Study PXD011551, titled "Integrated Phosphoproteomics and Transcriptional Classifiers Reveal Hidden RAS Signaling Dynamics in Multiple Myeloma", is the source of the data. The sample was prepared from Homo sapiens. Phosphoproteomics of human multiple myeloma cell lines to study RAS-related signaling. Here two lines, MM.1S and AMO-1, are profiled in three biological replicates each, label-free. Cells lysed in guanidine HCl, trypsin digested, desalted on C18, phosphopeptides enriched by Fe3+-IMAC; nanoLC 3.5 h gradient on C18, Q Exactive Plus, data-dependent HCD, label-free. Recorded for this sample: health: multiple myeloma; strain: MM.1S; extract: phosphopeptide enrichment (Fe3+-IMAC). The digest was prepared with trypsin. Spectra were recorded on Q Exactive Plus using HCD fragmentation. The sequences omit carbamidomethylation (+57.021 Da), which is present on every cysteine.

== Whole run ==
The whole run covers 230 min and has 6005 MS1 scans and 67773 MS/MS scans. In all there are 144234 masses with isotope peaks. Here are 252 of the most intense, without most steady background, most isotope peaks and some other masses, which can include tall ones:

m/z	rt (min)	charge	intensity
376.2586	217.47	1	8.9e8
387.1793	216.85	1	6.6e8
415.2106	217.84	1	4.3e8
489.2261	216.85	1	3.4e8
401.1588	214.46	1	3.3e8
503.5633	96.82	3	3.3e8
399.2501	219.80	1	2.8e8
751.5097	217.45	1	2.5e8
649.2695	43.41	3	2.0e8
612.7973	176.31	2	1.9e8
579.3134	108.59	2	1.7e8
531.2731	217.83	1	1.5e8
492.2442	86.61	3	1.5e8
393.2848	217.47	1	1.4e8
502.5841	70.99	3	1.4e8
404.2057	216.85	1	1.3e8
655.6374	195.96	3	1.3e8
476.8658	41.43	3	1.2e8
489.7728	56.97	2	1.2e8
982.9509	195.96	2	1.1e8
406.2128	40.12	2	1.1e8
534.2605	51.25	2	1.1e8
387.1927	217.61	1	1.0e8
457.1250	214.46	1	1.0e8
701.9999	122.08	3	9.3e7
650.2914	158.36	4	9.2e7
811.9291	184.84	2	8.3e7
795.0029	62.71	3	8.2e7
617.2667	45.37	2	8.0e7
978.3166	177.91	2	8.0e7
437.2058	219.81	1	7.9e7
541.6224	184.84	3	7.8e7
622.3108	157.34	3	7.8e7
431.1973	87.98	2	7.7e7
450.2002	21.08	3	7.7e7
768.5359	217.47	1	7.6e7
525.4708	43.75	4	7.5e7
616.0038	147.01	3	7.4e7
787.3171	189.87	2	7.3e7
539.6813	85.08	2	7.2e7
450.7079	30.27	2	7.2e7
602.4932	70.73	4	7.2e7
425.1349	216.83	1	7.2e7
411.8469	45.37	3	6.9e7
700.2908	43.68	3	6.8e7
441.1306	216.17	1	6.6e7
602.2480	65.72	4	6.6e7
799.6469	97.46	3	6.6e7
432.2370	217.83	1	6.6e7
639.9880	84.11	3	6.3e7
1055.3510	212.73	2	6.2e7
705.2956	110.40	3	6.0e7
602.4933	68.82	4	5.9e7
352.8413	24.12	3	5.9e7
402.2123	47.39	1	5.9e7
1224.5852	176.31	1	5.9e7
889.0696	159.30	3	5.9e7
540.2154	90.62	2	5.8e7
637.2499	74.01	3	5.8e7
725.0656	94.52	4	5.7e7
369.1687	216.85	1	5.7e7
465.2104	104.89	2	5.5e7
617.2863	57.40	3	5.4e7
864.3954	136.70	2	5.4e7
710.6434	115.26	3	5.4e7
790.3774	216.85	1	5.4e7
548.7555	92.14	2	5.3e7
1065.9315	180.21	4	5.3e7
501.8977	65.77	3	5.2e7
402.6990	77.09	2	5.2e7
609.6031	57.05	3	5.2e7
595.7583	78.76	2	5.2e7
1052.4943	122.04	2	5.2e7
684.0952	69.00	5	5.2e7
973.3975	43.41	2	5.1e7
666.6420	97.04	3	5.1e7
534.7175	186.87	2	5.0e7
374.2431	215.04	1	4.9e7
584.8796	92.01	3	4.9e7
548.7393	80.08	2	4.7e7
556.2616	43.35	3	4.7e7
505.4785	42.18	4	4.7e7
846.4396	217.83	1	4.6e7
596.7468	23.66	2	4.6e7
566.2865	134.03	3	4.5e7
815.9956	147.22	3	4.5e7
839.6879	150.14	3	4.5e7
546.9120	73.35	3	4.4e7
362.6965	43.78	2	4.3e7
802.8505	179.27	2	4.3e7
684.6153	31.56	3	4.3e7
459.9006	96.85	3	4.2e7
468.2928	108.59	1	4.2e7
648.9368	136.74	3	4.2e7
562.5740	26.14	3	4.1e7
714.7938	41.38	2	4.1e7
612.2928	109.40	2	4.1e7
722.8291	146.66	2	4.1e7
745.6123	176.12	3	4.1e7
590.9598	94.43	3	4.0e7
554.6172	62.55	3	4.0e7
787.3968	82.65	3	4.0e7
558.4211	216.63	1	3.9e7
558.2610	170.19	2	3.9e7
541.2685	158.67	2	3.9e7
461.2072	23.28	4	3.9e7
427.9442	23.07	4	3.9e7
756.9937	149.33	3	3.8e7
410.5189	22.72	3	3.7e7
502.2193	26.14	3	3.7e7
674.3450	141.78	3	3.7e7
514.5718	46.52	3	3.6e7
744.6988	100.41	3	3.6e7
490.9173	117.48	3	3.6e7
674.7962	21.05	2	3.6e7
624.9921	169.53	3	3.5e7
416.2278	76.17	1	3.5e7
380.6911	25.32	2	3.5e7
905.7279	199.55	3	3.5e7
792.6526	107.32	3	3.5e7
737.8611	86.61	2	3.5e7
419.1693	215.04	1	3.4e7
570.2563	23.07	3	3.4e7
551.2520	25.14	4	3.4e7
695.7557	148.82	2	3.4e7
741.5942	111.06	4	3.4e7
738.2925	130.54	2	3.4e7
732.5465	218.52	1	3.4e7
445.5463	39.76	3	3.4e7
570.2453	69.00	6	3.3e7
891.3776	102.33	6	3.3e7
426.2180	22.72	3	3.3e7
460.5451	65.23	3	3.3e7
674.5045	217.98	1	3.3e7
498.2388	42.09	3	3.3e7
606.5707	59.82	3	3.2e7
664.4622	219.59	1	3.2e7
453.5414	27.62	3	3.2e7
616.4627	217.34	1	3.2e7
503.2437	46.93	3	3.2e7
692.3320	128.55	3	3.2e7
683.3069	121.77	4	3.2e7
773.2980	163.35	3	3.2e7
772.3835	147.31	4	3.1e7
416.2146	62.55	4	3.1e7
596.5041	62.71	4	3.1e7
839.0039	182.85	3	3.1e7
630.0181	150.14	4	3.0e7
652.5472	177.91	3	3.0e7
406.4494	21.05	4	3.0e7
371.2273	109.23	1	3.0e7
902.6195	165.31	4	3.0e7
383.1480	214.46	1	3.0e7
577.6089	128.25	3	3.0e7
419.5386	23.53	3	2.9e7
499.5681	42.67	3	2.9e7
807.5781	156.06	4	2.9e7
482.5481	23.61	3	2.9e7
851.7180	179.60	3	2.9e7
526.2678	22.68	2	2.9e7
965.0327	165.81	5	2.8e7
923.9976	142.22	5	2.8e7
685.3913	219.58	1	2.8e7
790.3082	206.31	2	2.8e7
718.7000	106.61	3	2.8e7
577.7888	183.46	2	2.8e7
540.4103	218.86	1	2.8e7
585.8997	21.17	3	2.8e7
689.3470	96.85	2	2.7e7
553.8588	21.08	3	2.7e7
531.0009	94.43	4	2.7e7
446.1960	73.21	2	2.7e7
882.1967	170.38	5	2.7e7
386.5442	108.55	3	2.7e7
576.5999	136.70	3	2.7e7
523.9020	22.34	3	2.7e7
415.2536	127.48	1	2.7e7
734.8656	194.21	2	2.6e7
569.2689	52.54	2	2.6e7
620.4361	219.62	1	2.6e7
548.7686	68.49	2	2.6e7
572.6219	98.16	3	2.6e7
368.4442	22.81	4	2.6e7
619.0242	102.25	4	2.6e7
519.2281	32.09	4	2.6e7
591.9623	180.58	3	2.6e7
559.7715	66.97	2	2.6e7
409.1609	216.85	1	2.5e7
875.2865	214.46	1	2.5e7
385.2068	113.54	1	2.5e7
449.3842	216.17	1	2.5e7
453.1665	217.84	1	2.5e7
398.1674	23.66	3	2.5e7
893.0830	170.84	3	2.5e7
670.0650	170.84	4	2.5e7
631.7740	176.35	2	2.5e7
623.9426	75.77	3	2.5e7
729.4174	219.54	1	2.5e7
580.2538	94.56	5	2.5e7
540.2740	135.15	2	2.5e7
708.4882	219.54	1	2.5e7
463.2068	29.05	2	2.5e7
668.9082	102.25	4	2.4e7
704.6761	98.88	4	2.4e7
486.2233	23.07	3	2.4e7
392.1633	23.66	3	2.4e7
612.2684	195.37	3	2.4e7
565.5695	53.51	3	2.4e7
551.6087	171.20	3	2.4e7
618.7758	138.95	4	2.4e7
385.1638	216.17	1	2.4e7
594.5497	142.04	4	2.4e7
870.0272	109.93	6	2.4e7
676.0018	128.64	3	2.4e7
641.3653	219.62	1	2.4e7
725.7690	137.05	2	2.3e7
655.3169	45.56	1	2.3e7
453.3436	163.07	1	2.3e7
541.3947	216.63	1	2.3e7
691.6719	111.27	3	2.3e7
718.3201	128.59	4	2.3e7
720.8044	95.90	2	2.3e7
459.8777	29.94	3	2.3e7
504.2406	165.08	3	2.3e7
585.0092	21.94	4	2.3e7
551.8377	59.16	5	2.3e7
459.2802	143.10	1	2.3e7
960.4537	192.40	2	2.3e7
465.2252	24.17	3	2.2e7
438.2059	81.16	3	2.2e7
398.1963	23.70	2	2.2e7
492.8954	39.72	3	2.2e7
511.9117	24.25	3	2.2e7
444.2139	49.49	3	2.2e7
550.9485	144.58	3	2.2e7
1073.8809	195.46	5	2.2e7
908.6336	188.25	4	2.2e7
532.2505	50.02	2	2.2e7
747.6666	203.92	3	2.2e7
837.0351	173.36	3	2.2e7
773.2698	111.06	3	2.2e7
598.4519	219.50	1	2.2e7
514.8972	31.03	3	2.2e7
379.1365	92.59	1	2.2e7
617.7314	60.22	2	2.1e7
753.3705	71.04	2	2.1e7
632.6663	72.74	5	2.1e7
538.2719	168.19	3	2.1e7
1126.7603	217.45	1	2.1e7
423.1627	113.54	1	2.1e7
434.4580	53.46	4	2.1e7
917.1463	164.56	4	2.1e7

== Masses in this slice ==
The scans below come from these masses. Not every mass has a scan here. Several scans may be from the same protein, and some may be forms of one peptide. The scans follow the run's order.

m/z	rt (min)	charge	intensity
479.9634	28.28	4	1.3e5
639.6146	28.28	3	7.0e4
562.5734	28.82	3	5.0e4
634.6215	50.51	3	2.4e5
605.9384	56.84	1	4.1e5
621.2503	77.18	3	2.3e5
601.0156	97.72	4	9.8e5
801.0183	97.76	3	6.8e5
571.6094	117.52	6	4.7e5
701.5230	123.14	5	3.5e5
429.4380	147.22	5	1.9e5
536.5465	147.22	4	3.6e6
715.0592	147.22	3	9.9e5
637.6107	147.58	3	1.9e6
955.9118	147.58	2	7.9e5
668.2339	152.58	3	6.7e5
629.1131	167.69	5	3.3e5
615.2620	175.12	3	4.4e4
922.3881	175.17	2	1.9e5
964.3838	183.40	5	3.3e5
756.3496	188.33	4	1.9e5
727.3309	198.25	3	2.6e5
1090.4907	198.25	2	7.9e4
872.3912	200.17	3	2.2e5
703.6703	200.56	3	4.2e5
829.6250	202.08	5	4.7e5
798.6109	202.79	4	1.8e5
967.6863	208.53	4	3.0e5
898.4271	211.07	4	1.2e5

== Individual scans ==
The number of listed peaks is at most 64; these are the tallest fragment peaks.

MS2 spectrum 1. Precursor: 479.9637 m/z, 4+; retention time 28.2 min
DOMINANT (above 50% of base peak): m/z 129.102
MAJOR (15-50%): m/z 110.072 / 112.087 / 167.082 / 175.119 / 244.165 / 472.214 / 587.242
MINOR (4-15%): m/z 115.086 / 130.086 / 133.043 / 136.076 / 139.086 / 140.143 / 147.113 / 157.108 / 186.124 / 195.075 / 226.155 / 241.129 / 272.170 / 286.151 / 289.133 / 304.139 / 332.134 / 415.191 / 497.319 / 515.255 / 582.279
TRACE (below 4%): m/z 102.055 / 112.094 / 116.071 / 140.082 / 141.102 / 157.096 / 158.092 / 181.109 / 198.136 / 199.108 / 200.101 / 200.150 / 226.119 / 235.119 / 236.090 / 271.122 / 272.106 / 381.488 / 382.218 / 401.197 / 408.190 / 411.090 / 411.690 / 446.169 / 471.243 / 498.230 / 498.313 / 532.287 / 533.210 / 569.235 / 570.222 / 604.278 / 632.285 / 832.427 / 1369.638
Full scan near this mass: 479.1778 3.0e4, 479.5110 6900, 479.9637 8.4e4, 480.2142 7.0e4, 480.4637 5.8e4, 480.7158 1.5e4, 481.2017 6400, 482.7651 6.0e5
Ranked matches:
1. REEGDPS(ph)PHSGGVCKPK, good
From: Nuclear receptor corepressor 1 (NCOR1, O75376)
Peak identities:
102.06 E immonium
110.07 H immonium
112.09 R-NH3 immonium
129.10 y1-H2O
130.09 y1-NH3
133.04 C(cam) immonium
147.11 y1
226.16 y2-H2O
244.17 y2
286.15 b2
415.19 b3
472.21 b4
515.26 y4-NH3
532.29 y4
569.24 b5-H2O
570.22 b5-NH3
587.24 b5
832.43 y8

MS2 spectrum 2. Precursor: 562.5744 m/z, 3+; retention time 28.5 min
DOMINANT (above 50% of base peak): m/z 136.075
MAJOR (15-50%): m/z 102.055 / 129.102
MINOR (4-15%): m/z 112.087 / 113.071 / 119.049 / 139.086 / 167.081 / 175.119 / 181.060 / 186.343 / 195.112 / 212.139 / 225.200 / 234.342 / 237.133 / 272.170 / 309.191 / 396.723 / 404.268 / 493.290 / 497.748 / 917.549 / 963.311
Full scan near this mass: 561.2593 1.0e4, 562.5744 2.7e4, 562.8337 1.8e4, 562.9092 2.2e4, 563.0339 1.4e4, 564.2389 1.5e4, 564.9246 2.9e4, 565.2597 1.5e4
Ranked matches:
1. TTEEQVQAST(ph)PCPR at M+2, speculative
2. TTEEQVQAS(ph)TPCPR at M+2, speculative
These differ only in where the modification sits.
From: Ribosome biogenesis protein BOP1 (BOP1, Q14137), if the peptide is right
Peak identities, assuming the first:
102.06 E immonium
112.09 R-NH3 immonium
175.12 y1
272.17 y2

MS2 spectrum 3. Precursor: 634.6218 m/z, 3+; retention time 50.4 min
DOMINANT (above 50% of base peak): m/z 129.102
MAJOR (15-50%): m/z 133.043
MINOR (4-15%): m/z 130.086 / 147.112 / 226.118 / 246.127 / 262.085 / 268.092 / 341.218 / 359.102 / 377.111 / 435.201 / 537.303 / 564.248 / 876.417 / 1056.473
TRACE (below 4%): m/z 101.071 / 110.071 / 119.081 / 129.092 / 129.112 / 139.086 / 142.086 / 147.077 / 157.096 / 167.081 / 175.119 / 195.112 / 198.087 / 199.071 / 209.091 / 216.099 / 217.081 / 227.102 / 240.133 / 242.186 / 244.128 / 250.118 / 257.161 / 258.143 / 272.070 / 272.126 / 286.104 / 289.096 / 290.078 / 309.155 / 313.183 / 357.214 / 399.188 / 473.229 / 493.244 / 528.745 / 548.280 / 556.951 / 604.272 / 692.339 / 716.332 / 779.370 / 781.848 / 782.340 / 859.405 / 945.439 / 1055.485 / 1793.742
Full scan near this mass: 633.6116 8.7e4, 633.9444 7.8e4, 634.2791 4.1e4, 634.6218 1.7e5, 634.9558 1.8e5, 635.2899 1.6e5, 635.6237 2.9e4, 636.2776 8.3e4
Ranked matches:
1. IKDTCIQS(ph)PSKECQK, firm
From: Centromere protein C (CENPC, Q03188)
Peak identities:
101.07 Q immonium
129.10 y1-H2O
130.09 y1-NH3
133.04 C(cam) immonium
147.11 y1
242.19 b2
257.16 y2-H2O
258.14 y2-NH3
357.21 b3
435.20 y3
473.23 y8-H3PO4++
564.25 y4
692.34 y5
779.37 y6
781.85 y13-H3PO4++
859.41 y7-NH3
876.42 y7
945.44 y8-H3PO4

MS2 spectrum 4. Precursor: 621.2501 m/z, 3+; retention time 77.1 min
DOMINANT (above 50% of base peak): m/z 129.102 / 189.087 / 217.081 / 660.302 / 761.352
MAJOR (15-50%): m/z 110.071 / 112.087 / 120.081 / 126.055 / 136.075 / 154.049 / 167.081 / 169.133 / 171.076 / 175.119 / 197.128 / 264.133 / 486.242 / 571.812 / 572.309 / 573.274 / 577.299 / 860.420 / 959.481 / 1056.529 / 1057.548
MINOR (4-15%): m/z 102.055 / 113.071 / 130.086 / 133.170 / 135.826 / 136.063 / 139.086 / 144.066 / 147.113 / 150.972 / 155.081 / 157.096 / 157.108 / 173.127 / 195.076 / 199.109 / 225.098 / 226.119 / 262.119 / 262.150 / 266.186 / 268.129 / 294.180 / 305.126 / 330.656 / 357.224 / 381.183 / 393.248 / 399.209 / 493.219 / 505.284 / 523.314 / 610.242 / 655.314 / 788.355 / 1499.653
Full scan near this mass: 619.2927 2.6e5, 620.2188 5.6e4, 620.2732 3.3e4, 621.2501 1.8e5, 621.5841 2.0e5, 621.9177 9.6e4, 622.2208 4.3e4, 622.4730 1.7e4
Ranked matches:
1. SEASS(ph)S(ph)PPVVTSSSHSR, tentative
2. SEAS(ph)SS(ph)PPVVTSSSHSR, tentative
3. SEAS(ph)S(ph)SPPVVTSSSHSR, speculative
These differ only in where the modification sits.
From: Transcription factor SOX-2 (SOX2, P48431)
Peak identities, assuming the first:
102.06 E immonium
110.07 H immonium
112.09 R-NH3 immonium
157.11 y1-H2O
169.13 PV-CO internal
175.12 y1
189.09 a2
197.13 PV internal
217.08 b2
225.10 SH internal
262.15 y2
294.18 PPV internal
330.66 y6++
381.18 y7++
393.25 PPVV internal
399.21 y3
486.24 y4
573.27 y5
577.30 y11++
660.30 y6
761.35 y7
860.42 y8
959.48 y9
1056.53 y10

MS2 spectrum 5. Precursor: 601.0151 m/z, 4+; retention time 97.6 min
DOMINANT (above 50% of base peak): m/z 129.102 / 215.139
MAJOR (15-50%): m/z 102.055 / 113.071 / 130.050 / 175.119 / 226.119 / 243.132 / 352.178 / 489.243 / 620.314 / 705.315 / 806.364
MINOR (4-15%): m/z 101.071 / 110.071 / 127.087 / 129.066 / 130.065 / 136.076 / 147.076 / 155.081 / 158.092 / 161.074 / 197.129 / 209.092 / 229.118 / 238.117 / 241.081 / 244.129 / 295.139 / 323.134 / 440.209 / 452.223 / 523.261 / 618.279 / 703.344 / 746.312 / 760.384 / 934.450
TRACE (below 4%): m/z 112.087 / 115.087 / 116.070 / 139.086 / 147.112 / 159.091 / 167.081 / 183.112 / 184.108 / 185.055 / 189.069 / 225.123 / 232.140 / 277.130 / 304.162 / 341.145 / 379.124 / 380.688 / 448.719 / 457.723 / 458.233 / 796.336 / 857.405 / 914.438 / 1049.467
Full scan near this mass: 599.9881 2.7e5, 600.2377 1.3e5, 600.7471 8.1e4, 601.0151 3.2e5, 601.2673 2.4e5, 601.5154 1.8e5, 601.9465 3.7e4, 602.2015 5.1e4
Ranked matches:
1. IEIDNKVS(ph)DEEDKTSEGQER, firm
From: Centromere protein C (CENPC, Q03188)
Peak identities:
101.07 Q immonium
102.06 E immonium
112.09 R-NH3 immonium
158.09 y1-NH3
175.12 y1
215.14 a2
225.12 b2-H2O
243.13 b2
304.16 y2
489.24 y4
618.28 y5
705.32 y6
746.31 y13-H3PO4++
806.36 y7
934.45 y8
1049.47 y9

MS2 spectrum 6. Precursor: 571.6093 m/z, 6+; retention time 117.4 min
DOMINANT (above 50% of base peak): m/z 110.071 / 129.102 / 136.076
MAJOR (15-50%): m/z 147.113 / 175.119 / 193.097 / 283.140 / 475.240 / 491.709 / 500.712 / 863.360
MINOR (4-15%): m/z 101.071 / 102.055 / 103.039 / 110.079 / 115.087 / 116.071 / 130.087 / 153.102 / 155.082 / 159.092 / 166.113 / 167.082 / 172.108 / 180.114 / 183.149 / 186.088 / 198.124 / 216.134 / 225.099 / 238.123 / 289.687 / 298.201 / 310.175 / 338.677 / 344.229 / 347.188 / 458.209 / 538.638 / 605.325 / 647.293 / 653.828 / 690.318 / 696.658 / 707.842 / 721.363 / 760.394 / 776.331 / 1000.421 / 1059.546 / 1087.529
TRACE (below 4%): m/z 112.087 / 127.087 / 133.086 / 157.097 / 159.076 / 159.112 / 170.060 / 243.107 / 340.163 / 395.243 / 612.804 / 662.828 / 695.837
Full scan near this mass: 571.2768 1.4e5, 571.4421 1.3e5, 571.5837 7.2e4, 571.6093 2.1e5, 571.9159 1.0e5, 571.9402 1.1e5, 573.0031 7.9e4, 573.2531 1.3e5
Ranked matches:
1. KSKS(ph)PIPGQGYLGTERPSSVSSVHSEGDYHR at M+2, good
From: Nuclear receptor corepressor 1 (NCOR1, O75376)
Peak identities:
101.07 Q immonium
102.06 E immonium
110.07 H immonium
112.09 R-NH3 immonium
127.09 PG-CO internal
136.08 Y immonium
155.08 PG internal
159.08 GT internal
175.12 y1
186.09 GQ internal
198.12 b2-H2O
216.13 b2
225.10 HS internal
238.12 y3++
243.11 GQG internal
283.14 PGQ internal
340.16 PGQG internal
344.23 b3
458.21 y12+++
475.24 y3
491.71 y8-H2O++
500.71 y8++
647.29 y5
721.36 b6
776.33 y6
863.36 y7
1000.42 y8

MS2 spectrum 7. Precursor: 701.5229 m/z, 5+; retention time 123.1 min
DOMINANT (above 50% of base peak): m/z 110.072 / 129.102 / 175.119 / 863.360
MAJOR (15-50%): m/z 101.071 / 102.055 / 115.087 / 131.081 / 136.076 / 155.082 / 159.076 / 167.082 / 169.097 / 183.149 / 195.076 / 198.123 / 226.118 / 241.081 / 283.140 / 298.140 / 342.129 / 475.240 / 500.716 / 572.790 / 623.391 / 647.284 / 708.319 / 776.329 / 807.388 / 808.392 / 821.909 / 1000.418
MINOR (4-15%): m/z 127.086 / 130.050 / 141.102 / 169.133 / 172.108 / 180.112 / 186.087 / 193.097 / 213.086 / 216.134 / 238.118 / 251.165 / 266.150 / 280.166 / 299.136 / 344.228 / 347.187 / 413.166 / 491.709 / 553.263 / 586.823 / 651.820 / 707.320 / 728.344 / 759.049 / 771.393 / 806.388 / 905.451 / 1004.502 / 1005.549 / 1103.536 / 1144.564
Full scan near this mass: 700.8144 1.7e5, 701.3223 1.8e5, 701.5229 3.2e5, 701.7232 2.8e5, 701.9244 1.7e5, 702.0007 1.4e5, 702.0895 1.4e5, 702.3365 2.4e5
Ranked matches:
1. KSKS(ph)PIPGQGYLGTERPSS(ph)VSSVHSEGDYHR at M+1, speculative
2. KSKS(ph)PIPGQGYLGTERPSSVS(ph)SVHSEGDYHR at M+1, speculative
3. KSKS(ph)PIPGQGYLGTERPS(ph)SVSSVHSEGDYHR at M+1, speculative
4. KSKS(ph)PIPGQGY(ph)LGTERPSSVSSVHSEGDYHR at M+1, speculative
These differ only in where the modification sits.
From: Nuclear receptor corepressor 1 (NCOR1, O75376), if the peptide is right
Peak identities, assuming the first:
101.07 Q immonium
102.06 E immonium
110.07 H immonium
136.08 Y immonium
175.12 y1
198.12 b2-H2O
216.13 b2
283.14 PGQ internal
344.23 b3
475.24 y3
491.71 y8-H2O++
500.72 y8++
623.39 b6-H3PO4
647.28 y5
776.33 y6
863.36 y7
1000.42 y8

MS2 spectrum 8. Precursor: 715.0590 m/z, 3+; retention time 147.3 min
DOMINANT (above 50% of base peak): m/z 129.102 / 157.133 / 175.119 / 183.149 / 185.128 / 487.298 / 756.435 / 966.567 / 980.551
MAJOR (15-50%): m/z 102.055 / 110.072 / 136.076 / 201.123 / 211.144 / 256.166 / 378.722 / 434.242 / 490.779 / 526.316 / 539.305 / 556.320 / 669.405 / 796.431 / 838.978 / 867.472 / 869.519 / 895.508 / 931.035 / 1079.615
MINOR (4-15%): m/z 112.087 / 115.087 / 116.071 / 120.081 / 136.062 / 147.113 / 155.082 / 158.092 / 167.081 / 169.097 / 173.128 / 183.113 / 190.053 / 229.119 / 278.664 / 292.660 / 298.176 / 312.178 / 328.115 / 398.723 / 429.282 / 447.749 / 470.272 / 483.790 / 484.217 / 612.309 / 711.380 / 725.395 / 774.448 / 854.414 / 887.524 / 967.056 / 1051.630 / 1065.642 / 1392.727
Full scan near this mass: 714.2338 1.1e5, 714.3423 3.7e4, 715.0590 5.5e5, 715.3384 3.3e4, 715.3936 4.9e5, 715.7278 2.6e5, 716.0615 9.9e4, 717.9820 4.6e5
Ranked matches:
1. LAALKRPDDVPLSLS(ph)PSKR, firm
From: Leucine-rich repeat and WD repeat-containing protein 1 (LRWD1, Q9UFC0)
Peak identities:
112.09 R-NH3 immonium
157.13 a2
158.09 y1-NH3
173.13 LS-CO internal
175.12 y1
183.11 LS-H2O internal
183.15 PL-CO internal
185.13 b2
201.12 LS internal
211.14 PL internal
256.17 b3
278.66 y5-H3PO4++
298.18 PLS internal
328.12 PDD internal
378.72 y7-H3PO4++
470.27 y4-NH3
483.79 y9-H3PO4++
484.22 RPDD internal
487.30 y4
490.78 b9++
556.32 y5-H3PO4
669.41 y6-H3PO4
756.44 y7-H3PO4
838.98 y15-H3PO4++
854.41 y7
869.52 y8-H3PO4
931.04 y17-H3PO4++
966.57 y9-H3PO4
980.55 b9
1051.63 a10
1065.64 y10-H3PO4
1079.62 b10

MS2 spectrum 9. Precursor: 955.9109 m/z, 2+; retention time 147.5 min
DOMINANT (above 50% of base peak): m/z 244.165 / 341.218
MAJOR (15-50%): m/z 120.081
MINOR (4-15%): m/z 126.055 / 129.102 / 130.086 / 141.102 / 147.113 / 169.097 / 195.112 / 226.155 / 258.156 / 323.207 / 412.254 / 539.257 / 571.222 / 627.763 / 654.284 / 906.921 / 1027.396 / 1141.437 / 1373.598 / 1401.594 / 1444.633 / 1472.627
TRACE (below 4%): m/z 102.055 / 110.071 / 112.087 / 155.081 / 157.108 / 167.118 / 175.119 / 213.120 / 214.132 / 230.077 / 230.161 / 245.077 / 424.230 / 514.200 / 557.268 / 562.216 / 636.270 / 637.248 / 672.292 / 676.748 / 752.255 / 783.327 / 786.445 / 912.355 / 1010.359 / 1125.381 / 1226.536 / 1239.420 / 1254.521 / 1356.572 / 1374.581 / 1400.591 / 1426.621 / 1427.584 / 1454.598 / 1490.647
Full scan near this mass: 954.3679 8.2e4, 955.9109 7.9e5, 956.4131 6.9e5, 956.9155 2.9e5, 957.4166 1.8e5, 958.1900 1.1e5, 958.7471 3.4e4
Ranked matches:
1. RTPS(ph)DDEEDNLFAPPK, good
2. RT(ph)PSDDEEDNLFAPPK, speculative
These differ only in where the modification sits.
From: WASH complex subunit 2A (WASHC2A, Q641Q2) (or a close relative)
Peak identities, assuming the first:
102.06 E immonium
112.09 R-NH3 immonium
120.08 F immonium
129.10 y1-H2O
130.09 y1-NH3
141.10 AP-CO internal
147.11 y1
167.12 PP-CO internal
169.10 AP internal
195.11 PP internal
226.16 y2-H2O
230.08 DN internal
230.16 a2
244.17 y2
245.08 DE internal
258.16 b2
323.21 y3-H2O
341.22 y3
412.25 y4
424.23 b4-H3PO4
514.20 b9-H3PO4++
539.26 b5-H3PO4
571.22 b10-H3PO4++
627.76 b11-H3PO4++
654.28 b6-H3PO4
676.75 b11++
752.26 b6
783.33 b7-H3PO4
786.45 y7
906.92 parent-H3PO4++
912.36 b8-H3PO4
1010.36 b8
1027.40 b9-H3PO4
1125.38 b9
1141.44 b10-H3PO4
1239.42 b10
1254.52 b11-H3PO4
1401.59 b12-H3PO4
1472.63 b13-H3PO4

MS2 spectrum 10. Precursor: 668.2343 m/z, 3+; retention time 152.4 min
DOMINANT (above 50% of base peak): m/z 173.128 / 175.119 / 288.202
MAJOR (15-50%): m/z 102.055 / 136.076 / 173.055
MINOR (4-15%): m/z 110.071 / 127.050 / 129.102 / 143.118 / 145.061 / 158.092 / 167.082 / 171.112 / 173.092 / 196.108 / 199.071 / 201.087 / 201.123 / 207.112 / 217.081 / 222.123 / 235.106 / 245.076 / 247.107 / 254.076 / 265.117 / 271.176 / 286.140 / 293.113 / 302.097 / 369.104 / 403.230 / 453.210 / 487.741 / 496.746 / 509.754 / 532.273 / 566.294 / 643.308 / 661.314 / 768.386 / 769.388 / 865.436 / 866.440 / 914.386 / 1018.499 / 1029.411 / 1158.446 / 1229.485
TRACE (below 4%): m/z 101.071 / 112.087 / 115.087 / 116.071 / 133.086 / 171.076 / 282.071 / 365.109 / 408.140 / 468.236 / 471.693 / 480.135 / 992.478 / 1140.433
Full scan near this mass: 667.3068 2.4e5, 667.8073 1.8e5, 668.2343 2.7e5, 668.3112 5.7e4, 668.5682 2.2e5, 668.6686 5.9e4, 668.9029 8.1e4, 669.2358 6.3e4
Ranked matches:
1. IGDEYAEDS(ph)S(ph)DEEDIR, fair
2. IGDEY(ph)AEDS(ph)SDEEDIR, speculative
3. IGDEY(ph)AEDSS(ph)DEEDIR, speculative
These differ only in where the modification sits.
From: Ribosome biogenesis protein BOP1 (BOP1, Q14137)
Peak identities, assuming the first:
102.06 E immonium
112.09 R-NH3 immonium
136.08 Y immonium
143.12 a2
158.09 y1-NH3
171.11 b2
175.12 y1
271.18 y2-NH3
286.14 b3
288.20 y2
302.10 GDE internal
403.23 y3
408.14 DEY internal
532.27 y4
643.31 y5-H2O
661.31 y5

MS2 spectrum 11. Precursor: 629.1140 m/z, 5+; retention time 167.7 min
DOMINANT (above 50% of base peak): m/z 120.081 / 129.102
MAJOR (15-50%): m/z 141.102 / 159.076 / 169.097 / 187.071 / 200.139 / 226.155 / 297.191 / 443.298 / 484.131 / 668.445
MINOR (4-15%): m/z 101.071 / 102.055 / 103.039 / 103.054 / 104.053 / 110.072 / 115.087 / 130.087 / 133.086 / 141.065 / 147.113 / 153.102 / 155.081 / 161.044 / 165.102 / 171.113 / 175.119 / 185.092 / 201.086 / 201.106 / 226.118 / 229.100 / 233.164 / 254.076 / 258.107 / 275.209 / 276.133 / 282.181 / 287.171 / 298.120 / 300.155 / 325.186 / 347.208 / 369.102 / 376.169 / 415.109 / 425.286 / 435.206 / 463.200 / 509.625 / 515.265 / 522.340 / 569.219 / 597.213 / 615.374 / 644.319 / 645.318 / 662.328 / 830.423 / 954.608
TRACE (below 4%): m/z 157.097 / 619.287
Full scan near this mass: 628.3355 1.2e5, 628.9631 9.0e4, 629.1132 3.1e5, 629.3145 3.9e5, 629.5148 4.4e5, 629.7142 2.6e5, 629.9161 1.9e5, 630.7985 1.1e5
Ranked matches:
1. AKSPMFPALGEAS(ph)SDDDLFQSAKPKPAKK, fair
2. AKSPMFPALGEASS(ph)DDDLFQSAKPKPAKK, speculative
These differ only in where the modification sits.
From: WASH complex subunit 2A (WASHC2A, Q641Q2) (or a close relative)
Peak identities, assuming the first:
101.07 Q immonium
102.06 E immonium
104.05 M immonium
120.08 F immonium
129.10 y1-H2O
130.09 y1-NH3
147.11 y1
200.14 b2
258.11 GEA internal
275.21 y2
282.18 PAL internal
287.17 b3
297.19 AKP internal
300.16 LGE internal
376.17 PMF internal
425.29 y4-H2O
443.30 y4
463.20 SPMF internal
515.27 b5
522.34 PKPAK internal
615.37 y11++
644.32 b6-H2O
662.33 b6
668.45 y6
830.42 b8
954.61 y9

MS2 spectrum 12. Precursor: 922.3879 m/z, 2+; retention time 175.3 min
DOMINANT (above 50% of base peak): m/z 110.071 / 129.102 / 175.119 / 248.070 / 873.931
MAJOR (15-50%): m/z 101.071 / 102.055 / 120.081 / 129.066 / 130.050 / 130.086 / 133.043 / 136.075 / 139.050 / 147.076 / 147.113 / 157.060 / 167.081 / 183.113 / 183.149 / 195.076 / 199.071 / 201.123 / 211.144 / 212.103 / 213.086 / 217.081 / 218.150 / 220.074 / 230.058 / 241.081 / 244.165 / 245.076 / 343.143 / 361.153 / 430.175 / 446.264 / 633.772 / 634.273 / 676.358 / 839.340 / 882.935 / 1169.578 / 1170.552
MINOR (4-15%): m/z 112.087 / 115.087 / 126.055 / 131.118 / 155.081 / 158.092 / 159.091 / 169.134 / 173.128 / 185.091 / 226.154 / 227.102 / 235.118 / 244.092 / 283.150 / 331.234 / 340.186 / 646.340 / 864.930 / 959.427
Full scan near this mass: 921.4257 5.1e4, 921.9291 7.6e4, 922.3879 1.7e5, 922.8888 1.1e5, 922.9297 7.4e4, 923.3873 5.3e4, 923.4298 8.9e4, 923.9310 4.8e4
Ranked matches:
1. CSLSEPLES(ph)DEADLAK, firm
From: Centromere protein C (CENPC, Q03188)
Peak identities:
102.06 E immonium
129.10 y1-H2O
130.09 y1-NH3
133.04 a1
147.11 y1
201.12 y2-NH3
218.15 y2
220.07 a2
230.06 b2-H2O
248.07 b2
331.23 y3
340.19 EPL internal
343.14 b3-H2O
361.15 b3
430.18 b4-H2O
446.26 y4
634.27 y11++
646.34 y6
959.43 y9-H3PO4
1169.58 y11-H3PO4

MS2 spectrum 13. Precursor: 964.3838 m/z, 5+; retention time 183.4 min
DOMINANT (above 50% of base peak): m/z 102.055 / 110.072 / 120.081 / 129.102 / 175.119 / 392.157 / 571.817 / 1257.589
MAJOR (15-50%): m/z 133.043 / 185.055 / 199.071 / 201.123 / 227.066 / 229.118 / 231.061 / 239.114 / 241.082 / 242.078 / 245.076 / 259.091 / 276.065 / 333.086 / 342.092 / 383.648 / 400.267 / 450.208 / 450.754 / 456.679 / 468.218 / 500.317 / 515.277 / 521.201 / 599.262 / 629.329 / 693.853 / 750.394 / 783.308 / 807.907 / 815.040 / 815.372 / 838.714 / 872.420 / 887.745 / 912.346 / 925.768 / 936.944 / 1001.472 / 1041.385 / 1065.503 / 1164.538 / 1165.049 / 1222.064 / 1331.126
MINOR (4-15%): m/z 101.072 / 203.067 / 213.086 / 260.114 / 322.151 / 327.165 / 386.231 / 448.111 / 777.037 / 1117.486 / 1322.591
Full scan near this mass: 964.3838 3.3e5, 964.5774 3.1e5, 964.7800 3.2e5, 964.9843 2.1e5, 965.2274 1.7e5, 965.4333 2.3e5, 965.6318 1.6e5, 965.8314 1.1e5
Ranked matches:
1. HTTQMS(ph)DEEEDDDGCDLFADS(ph)EKEEEDIEDIEENTRPKR at M+1, good
From: WASH complex subunit 2A (WASHC2A, Q641Q2) (or a close relative)
Peak identities:
101.07 Q immonium
102.06 E immonium
110.07 H immonium
120.08 F immonium
133.04 C(cam) immonium
175.12 y1
201.12 DL-CO internal
203.07 DD-CO internal
227.07 DE-H2O internal
229.12 DL internal
231.06 DD internal
239.11 b2
241.08 EE-H2O internal
245.08 DE internal
259.09 EE internal
276.07 CD internal
322.15 b3-H2O
333.09 DGC internal
386.23 y6++
392.16 b7-H3PO4++
400.27 y3
448.11 DDGC internal
450.21 b4-H2O
450.75 y7++
456.68 b8-H3PO4++
468.22 b4
515.28 y8++
521.20 b9-H3PO4++
571.82 y9++
599.26 b5
629.33 y10++
693.85 y11++
750.39 y12++
783.31 b7-H3PO4
807.91 y13++
872.42 y14++
912.35 b8-H3PO4
936.94 y15++
1001.47 y16++
1041.39 b9-H3PO4
1164.54 y19-H3PO4++
1165.05 y19-H3PO4++ 13C
1222.06 y20-H3PO4++
1257.59 y21-H3PO4++
1331.13 y22-H3PO4++

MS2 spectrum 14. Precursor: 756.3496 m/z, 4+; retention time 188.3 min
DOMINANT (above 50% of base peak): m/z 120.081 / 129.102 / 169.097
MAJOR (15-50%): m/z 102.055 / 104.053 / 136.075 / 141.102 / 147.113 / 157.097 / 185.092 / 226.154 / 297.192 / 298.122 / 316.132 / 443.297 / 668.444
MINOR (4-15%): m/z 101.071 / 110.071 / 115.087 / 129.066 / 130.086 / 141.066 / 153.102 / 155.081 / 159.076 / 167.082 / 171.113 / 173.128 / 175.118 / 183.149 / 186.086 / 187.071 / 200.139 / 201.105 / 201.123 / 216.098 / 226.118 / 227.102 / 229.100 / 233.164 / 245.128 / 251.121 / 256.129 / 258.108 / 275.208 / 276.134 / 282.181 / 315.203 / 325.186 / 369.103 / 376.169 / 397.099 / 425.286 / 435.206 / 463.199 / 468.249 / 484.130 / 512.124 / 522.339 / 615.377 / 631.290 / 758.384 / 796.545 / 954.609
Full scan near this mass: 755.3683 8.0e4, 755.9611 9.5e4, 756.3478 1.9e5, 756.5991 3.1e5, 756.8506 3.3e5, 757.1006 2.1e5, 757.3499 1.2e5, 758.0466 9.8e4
Ranked matches:
1. SPMFPALGEAS(ph)S(ph)DDDLFQSAKPKPAKK, good
From: WASH complex subunit 2A (WASHC2A, Q641Q2) (or a close relative)
Peak identities:
101.07 Q immonium
102.06 E immonium
104.05 M immonium
120.08 F immonium
129.10 y1-H2O
130.09 y1-NH3
147.11 y1
157.10 a2
167.08 b2-H2O
185.09 b2
258.11 GEA internal
275.21 y2
282.18 PAL internal
297.19 AKP internal
298.12 b3-H2O
316.13 b3
376.17 PMF internal
425.29 y4-H2O
435.21 a4
443.30 y4
463.20 b4
522.34 PKPAK internal
615.38 y11++
631.29 b6
668.44 y6
796.55 y7
954.61 y9

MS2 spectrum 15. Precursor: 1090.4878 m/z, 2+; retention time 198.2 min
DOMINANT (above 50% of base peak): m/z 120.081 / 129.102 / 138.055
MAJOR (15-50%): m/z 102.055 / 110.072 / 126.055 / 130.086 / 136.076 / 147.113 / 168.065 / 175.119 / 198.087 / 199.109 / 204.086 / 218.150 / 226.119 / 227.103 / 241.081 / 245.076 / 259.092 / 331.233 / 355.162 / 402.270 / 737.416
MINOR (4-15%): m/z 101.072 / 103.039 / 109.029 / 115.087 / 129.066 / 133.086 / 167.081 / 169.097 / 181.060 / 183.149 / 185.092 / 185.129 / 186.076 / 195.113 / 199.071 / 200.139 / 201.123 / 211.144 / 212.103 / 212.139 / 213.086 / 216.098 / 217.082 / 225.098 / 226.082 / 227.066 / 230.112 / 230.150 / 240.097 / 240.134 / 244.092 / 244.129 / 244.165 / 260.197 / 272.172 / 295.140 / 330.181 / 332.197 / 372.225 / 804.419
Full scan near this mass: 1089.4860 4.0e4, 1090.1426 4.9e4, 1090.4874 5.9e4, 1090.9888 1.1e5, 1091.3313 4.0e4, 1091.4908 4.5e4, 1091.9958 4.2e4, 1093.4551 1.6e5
Ranked matches:
1. KTS(ph)LFEEDEEDDLFAIAK, good
2. KT(ph)SLFEEDEEDDLFAIAK, speculative
These differ only in where the modification sits.
From: WASH complex subunit 2A (WASHC2A, Q641Q2)
Peak identities, assuming the first:
102.06 E immonium
120.08 F immonium
129.10 y1-H2O
130.09 y1-NH3
147.11 y1
200.14 y2-H2O
201.12 y2-NH3
212.14 b2-H2O
218.15 y2
230.15 b2
331.23 y3
332.20 LFA internal
402.27 y4

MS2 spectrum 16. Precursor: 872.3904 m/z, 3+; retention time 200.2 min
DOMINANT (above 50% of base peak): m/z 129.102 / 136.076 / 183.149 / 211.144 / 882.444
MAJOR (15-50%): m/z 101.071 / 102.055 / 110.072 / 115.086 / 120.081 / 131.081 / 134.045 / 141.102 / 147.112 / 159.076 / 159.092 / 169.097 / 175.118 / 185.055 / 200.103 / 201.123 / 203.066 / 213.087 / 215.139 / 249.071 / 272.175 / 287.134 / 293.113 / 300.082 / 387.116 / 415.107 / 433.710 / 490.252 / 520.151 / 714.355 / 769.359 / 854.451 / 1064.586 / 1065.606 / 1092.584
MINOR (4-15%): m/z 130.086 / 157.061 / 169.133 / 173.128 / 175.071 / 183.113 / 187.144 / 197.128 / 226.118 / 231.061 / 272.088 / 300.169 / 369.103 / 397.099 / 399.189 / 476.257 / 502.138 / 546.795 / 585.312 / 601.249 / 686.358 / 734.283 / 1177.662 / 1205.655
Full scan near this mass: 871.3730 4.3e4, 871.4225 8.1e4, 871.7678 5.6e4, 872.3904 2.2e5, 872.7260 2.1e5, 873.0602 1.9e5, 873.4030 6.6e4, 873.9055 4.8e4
Ranked matches:
1. IWEREPAPLLSAQYETLS(ph)DSDD, tentative
2. IWEREPAPLLSAQYETLSDS(ph)DD, speculative
3. IWEREPAPLLS(ph)AQYETLSDSDD, speculative
4. IWEREPAPLLSAQYET(ph)LSDSDD, speculative
These differ only in where the modification sits.
From: Nuclear receptor corepressor 1 (NCOR1, O75376)
Peak identities, assuming the first:
101.07 Q immonium
102.06 E immonium
134.05 y1
136.08 Y immonium
159.09 W immonium
231.06 y2-H2O
249.07 y2
272.18 a2
287.13 SAQ internal
300.17 b2
490.25 b8++
520.15 y5-H3PO4
546.80 b9++
585.31 b4
686.36 a5
714.36 b5
734.28 y7-H3PO4
854.45 a7
882.44 b7
1064.59 a9
1092.58 b9
1177.66 a10
1205.66 b10

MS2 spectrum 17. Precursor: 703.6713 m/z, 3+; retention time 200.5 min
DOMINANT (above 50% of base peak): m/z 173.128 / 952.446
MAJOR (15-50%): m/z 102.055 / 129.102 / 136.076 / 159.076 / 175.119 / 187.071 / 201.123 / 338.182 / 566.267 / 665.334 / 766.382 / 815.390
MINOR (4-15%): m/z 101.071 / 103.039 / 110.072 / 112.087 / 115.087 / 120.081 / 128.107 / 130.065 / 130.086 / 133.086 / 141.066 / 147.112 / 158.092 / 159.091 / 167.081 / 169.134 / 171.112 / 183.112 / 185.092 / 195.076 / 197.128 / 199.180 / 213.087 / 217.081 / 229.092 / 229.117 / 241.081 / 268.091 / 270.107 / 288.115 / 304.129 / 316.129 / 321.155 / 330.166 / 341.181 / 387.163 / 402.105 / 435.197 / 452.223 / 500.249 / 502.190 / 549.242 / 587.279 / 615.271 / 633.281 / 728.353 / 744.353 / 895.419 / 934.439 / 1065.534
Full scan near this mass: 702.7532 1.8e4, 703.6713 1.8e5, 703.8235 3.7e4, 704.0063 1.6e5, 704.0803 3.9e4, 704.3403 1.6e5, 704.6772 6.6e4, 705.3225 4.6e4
Ranked matches:
1. TVLDTS(ph)YALIGETVNNYR, tentative
2. TVLDT(ph)SYALIGETVNNYR, speculative
3. TVLDTSY(ph)ALIGETVNNYR, speculative
These differ only in where the modification sits.
From: Centromere protein C (CENPC, Q03188)
Peak identities, assuming the first:
102.06 E immonium
112.09 R-NH3 immonium
136.08 Y immonium
158.09 y1-NH3
159.08 GE-CO internal
171.11 IG internal
173.13 a2
175.12 y1
183.11 b2-H2O
187.07 GE internal
201.12 b2
217.08 DT internal
229.09 NN internal
229.12 LD internal
321.16 y2-NH3
330.17 LDT internal
338.18 y2
402.11 S(ph)YA internal
435.20 y3-NH3
452.22 y3
549.24 y4-NH3
566.27 y4
665.33 y5
766.38 y6
895.42 y7
934.44 y8-H2O
952.45 y8
1065.53 y9

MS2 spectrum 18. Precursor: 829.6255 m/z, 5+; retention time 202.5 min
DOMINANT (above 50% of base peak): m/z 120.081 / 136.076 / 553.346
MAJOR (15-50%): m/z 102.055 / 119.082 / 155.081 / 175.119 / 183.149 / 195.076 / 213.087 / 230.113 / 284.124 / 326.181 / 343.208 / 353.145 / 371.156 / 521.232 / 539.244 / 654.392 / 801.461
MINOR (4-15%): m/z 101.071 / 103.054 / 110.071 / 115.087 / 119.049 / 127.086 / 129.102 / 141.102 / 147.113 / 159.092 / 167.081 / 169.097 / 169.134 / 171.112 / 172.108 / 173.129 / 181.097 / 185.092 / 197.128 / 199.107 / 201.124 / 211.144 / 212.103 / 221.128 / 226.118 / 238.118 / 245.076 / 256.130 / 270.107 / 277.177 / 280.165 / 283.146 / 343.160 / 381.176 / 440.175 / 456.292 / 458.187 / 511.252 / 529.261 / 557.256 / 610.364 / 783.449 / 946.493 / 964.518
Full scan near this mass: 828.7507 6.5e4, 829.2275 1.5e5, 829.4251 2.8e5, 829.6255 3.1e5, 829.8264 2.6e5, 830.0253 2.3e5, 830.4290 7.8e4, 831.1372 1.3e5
Ranked matches: unidentified

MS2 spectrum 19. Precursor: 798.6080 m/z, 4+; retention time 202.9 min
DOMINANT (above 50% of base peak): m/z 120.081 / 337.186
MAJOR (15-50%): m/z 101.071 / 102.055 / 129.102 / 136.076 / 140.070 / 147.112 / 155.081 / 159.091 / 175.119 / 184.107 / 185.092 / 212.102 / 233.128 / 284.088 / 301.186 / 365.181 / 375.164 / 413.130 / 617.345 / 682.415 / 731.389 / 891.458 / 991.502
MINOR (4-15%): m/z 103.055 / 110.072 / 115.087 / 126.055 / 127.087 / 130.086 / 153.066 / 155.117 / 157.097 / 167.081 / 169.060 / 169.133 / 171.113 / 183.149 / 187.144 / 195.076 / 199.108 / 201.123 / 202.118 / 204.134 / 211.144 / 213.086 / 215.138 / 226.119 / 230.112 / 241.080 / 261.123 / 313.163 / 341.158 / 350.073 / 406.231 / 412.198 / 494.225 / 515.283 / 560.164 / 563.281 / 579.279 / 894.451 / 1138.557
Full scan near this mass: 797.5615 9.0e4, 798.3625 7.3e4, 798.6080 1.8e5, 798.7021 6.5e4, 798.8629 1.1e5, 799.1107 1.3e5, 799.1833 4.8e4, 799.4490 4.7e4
Ranked matches:
1. QTPGWAWEDRPS(ph)STGSTQFPYNPLTMR at M+1, speculative
2. QTPGWAWEDRPSS(ph)TGSTQFPYNPLTMR at M+1, speculative
3. QTPGWAWEDRPSSTGS(ph)TQFPYNPLTMR at M+1, speculative
4. QTPGWAWEDRPSST(ph)GSTQFPYNPLTMR at M+1, speculative
These differ only in where the modification sits.
From: Nuclear receptor corepressor 1 (NCOR1, O75376), if the peptide is right
Peak identities, assuming the first:
101.07 a1
102.06 E immonium
120.08 F immonium
136.08 Y immonium
159.09 W immonium
175.12 y1
202.12 a2
212.10 b2-H2O
213.09 b2-NH3
230.11 b2
341.16 PGW internal
375.16 PYN internal
412.20 PGWA internal
617.35 y5
731.39 y6
894.45 y7
991.50 y8
1138.56 y9

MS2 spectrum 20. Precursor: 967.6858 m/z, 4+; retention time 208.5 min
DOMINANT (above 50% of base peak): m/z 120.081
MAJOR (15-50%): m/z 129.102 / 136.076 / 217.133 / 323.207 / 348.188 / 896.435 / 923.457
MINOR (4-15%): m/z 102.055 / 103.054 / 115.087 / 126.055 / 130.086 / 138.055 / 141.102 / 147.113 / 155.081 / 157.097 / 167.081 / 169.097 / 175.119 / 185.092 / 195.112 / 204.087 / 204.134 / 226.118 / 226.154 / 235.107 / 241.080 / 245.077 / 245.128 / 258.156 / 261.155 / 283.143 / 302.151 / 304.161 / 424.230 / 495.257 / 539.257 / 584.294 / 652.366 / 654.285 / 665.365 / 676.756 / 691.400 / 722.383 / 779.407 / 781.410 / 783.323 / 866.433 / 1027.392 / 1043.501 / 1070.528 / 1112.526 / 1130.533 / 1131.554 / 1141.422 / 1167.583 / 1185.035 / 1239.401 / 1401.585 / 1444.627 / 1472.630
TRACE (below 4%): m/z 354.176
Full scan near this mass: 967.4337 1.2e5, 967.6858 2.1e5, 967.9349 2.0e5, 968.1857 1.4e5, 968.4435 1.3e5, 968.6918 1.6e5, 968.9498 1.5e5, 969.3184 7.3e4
Ranked matches:
1. RTPS(ph)DDEEDNLFAPPKLTDEDFSPFGSGGGLFSGGK at M+1, good
2. RT(ph)PSDDEEDNLFAPPKLTDEDFSPFGSGGGLFSGGK at M+1, speculative
These differ only in where the modification sits.
From: WASH complex subunit 2A (WASHC2A, Q641Q2) (or a close relative)
Peak identities, assuming the first:
102.06 E immonium
120.08 F immonium
129.10 y1-H2O
130.09 y1-NH3
141.10 AP-CO internal
147.11 y1
157.10 SP-CO internal
167.08 SP-H2O internal
169.10 AP internal
185.09 SP internal
195.11 PP internal
204.13 y2
217.13 PF-CO internal
226.15 PK internal
235.11 FS internal
245.08 DE internal
245.13 PF internal
258.16 b2
261.16 y3
302.15 PFG internal
323.21 PPK internal
348.19 y4
424.23 b4-H3PO4
495.26 y5
539.26 b5-H3PO4
584.29 y13++
652.37 PPKLTD internal
654.29 b6-H3PO4
665.37 y7
676.76 b11++
722.38 y8
779.41 y9
783.32 b7-H3PO4
866.43 y10
923.46 y11
1027.39 b9-H3PO4
1043.50 y21-NH3++
1070.53 y12
1167.58 y13
1401.59 b12-H3PO4
1472.63 b25++

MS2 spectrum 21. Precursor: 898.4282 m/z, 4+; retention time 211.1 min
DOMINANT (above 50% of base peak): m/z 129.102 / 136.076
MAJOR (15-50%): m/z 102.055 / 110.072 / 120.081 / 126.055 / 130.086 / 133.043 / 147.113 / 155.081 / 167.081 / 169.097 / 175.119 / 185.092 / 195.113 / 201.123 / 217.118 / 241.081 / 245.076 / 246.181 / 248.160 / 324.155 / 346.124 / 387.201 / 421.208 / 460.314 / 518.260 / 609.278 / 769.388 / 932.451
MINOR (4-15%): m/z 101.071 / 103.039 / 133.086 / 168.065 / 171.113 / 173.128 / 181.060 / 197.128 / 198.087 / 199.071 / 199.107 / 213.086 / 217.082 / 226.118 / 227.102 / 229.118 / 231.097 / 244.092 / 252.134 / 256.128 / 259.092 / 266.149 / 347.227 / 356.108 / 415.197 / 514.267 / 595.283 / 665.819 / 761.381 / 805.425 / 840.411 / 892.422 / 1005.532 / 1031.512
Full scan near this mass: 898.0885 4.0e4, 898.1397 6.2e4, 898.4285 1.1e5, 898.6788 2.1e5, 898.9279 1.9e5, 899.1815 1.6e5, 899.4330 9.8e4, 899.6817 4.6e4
Ranked matches:
1. TSPSVASLSENELPPPPEPPGY(ph)VCSLTEDLVTK, speculative
2. TS(ph)PSVASLSENELPPPPEPPGYVCSLTEDLVTK, speculative
3. TSPS(ph)VASLSENELPPPPEPPGYVCSLTEDLVTK, speculative
These differ only in where the modification sits.
From: Alpha-tocopherol transfer protein-like (TTPAL, Q9BTX7), if the peptide is right
Peak identities, assuming the first:
102.06 E immonium
129.10 y1-H2O
130.09 y1-NH3
133.04 C(cam) immonium
136.08 Y immonium
147.11 y1
248.16 y2
252.13 PPG internal
324.16 PPE internal
346.12 TED internal
347.23 y3
421.21 PPPE internal
460.31 y4
518.26 PPPPE internal
805.43 y7
1005.53 y9

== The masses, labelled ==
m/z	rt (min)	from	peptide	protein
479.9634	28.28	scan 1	REEGDPS(ph)PHSGGVCKPK	NCOR1
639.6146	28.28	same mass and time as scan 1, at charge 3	REEGDPS(ph)PHSGGVCKPK	NCOR1
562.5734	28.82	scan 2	TTEEQVQAST(ph)PCPR at M+2 (only a guess)	BOP1, if the peptide is right
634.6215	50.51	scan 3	IKDTCIQS(ph)PSKECQK	CENPC
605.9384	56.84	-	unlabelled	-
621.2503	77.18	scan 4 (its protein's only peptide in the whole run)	SEASS(ph)S(ph)PPVVTSSSHSR (site uncertain)	SOX2 (rests on one peptide)
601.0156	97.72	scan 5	IEIDNKVS(ph)DEEDKTSEGQER	CENPC
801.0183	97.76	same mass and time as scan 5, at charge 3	IEIDNKVS(ph)DEEDKTSEGQER	CENPC
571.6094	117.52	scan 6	KSKS(ph)PIPGQGYLGTERPSSVSSVHSEGDYHR at M+2	NCOR1
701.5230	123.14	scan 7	KSKS(ph)PIPGQGYLGTERPSS(ph)VSSVHSEGDYHR at M+1 (only a guess)	NCOR1, if the peptide is right
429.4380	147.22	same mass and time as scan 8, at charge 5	LAALKRPDDVPLSLS(ph)PSKR	LRWD1
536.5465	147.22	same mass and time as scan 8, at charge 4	LAALKRPDDVPLSLS(ph)PSKR	LRWD1
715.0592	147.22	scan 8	LAALKRPDDVPLSLS(ph)PSKR	LRWD1
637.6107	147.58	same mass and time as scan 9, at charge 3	RTPS(ph)DDEEDNLFAPPK (site uncertain)	WASHC2A (or a close relative)
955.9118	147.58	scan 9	RTPS(ph)DDEEDNLFAPPK (site uncertain)	WASHC2A (or a close relative)
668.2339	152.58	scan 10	IGDEYAEDS(ph)S(ph)DEEDIR (site uncertain)	BOP1
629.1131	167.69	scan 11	AKSPMFPALGEAS(ph)SDDDLFQSAKPKPAKK (site uncertain)	WASHC2A (or a close relative)
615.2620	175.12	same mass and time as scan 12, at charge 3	CSLSEPLES(ph)DEADLAK	CENPC
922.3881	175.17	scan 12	CSLSEPLES(ph)DEADLAK	CENPC
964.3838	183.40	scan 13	HTTQMS(ph)DEEEDDDGCDLFADS(ph)EKEEEDIEDIEENTRPKR at M+1	WASHC2A (or a close relative)
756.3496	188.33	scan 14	SPMFPALGEAS(ph)S(ph)DDDLFQSAKPKPAKK	WASHC2A (or a close relative)
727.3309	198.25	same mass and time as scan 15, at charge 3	KTS(ph)LFEEDEEDDLFAIAK (site uncertain)	WASHC2A
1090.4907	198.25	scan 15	KTS(ph)LFEEDEEDDLFAIAK (site uncertain)	WASHC2A
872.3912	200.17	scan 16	IWEREPAPLLSAQYETLS(ph)DSDD (site uncertain)	NCOR1
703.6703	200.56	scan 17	TVLDTS(ph)YALIGETVNNYR (site uncertain)	CENPC
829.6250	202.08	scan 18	unlabelled	-
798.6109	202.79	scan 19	QTPGWAWEDRPS(ph)STGSTQFPYNPLTMR at M+1 (only a guess)	NCOR1, if the peptide is right
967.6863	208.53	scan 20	RTPS(ph)DDEEDNLFAPPKLTDEDFSPFGSGGGLFSGGK at M+1 (site uncertain)	WASHC2A (or a close relative)
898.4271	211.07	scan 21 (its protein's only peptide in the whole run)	TSPSVASLSENELPPPPEPPGY(ph)VCSLTEDLVTK (only a guess)	TTPAL, if the peptide is right (rests on one peptide)

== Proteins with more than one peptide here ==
- Scans 1, 6 and 16: 3 peptides of Nuclear receptor corepressor 1 (NCOR1, O75376). These scans cover residues 2309-2325, 2334-2364 and 2419-2440 of its 2440 residues. Scans 7 and 19 may belong here too.
- Scans 3, 5, 12 and 17: 4 peptides of Centromere protein C (CENPC, Q03188). These scans cover residues 66-80, 218-237, 379-396 and 612-627 of its 943 residues.
- Scans 9, 11, 13, 14, 15 and 20: 6 peptides of WASH complex subunit 2A (WASHC2A, Q641Q2). These scans cover residues 245-283, 330-365, 661-678 and 1167-1195 of its 1341 residues. 5 of the peptides could also come from a close relative.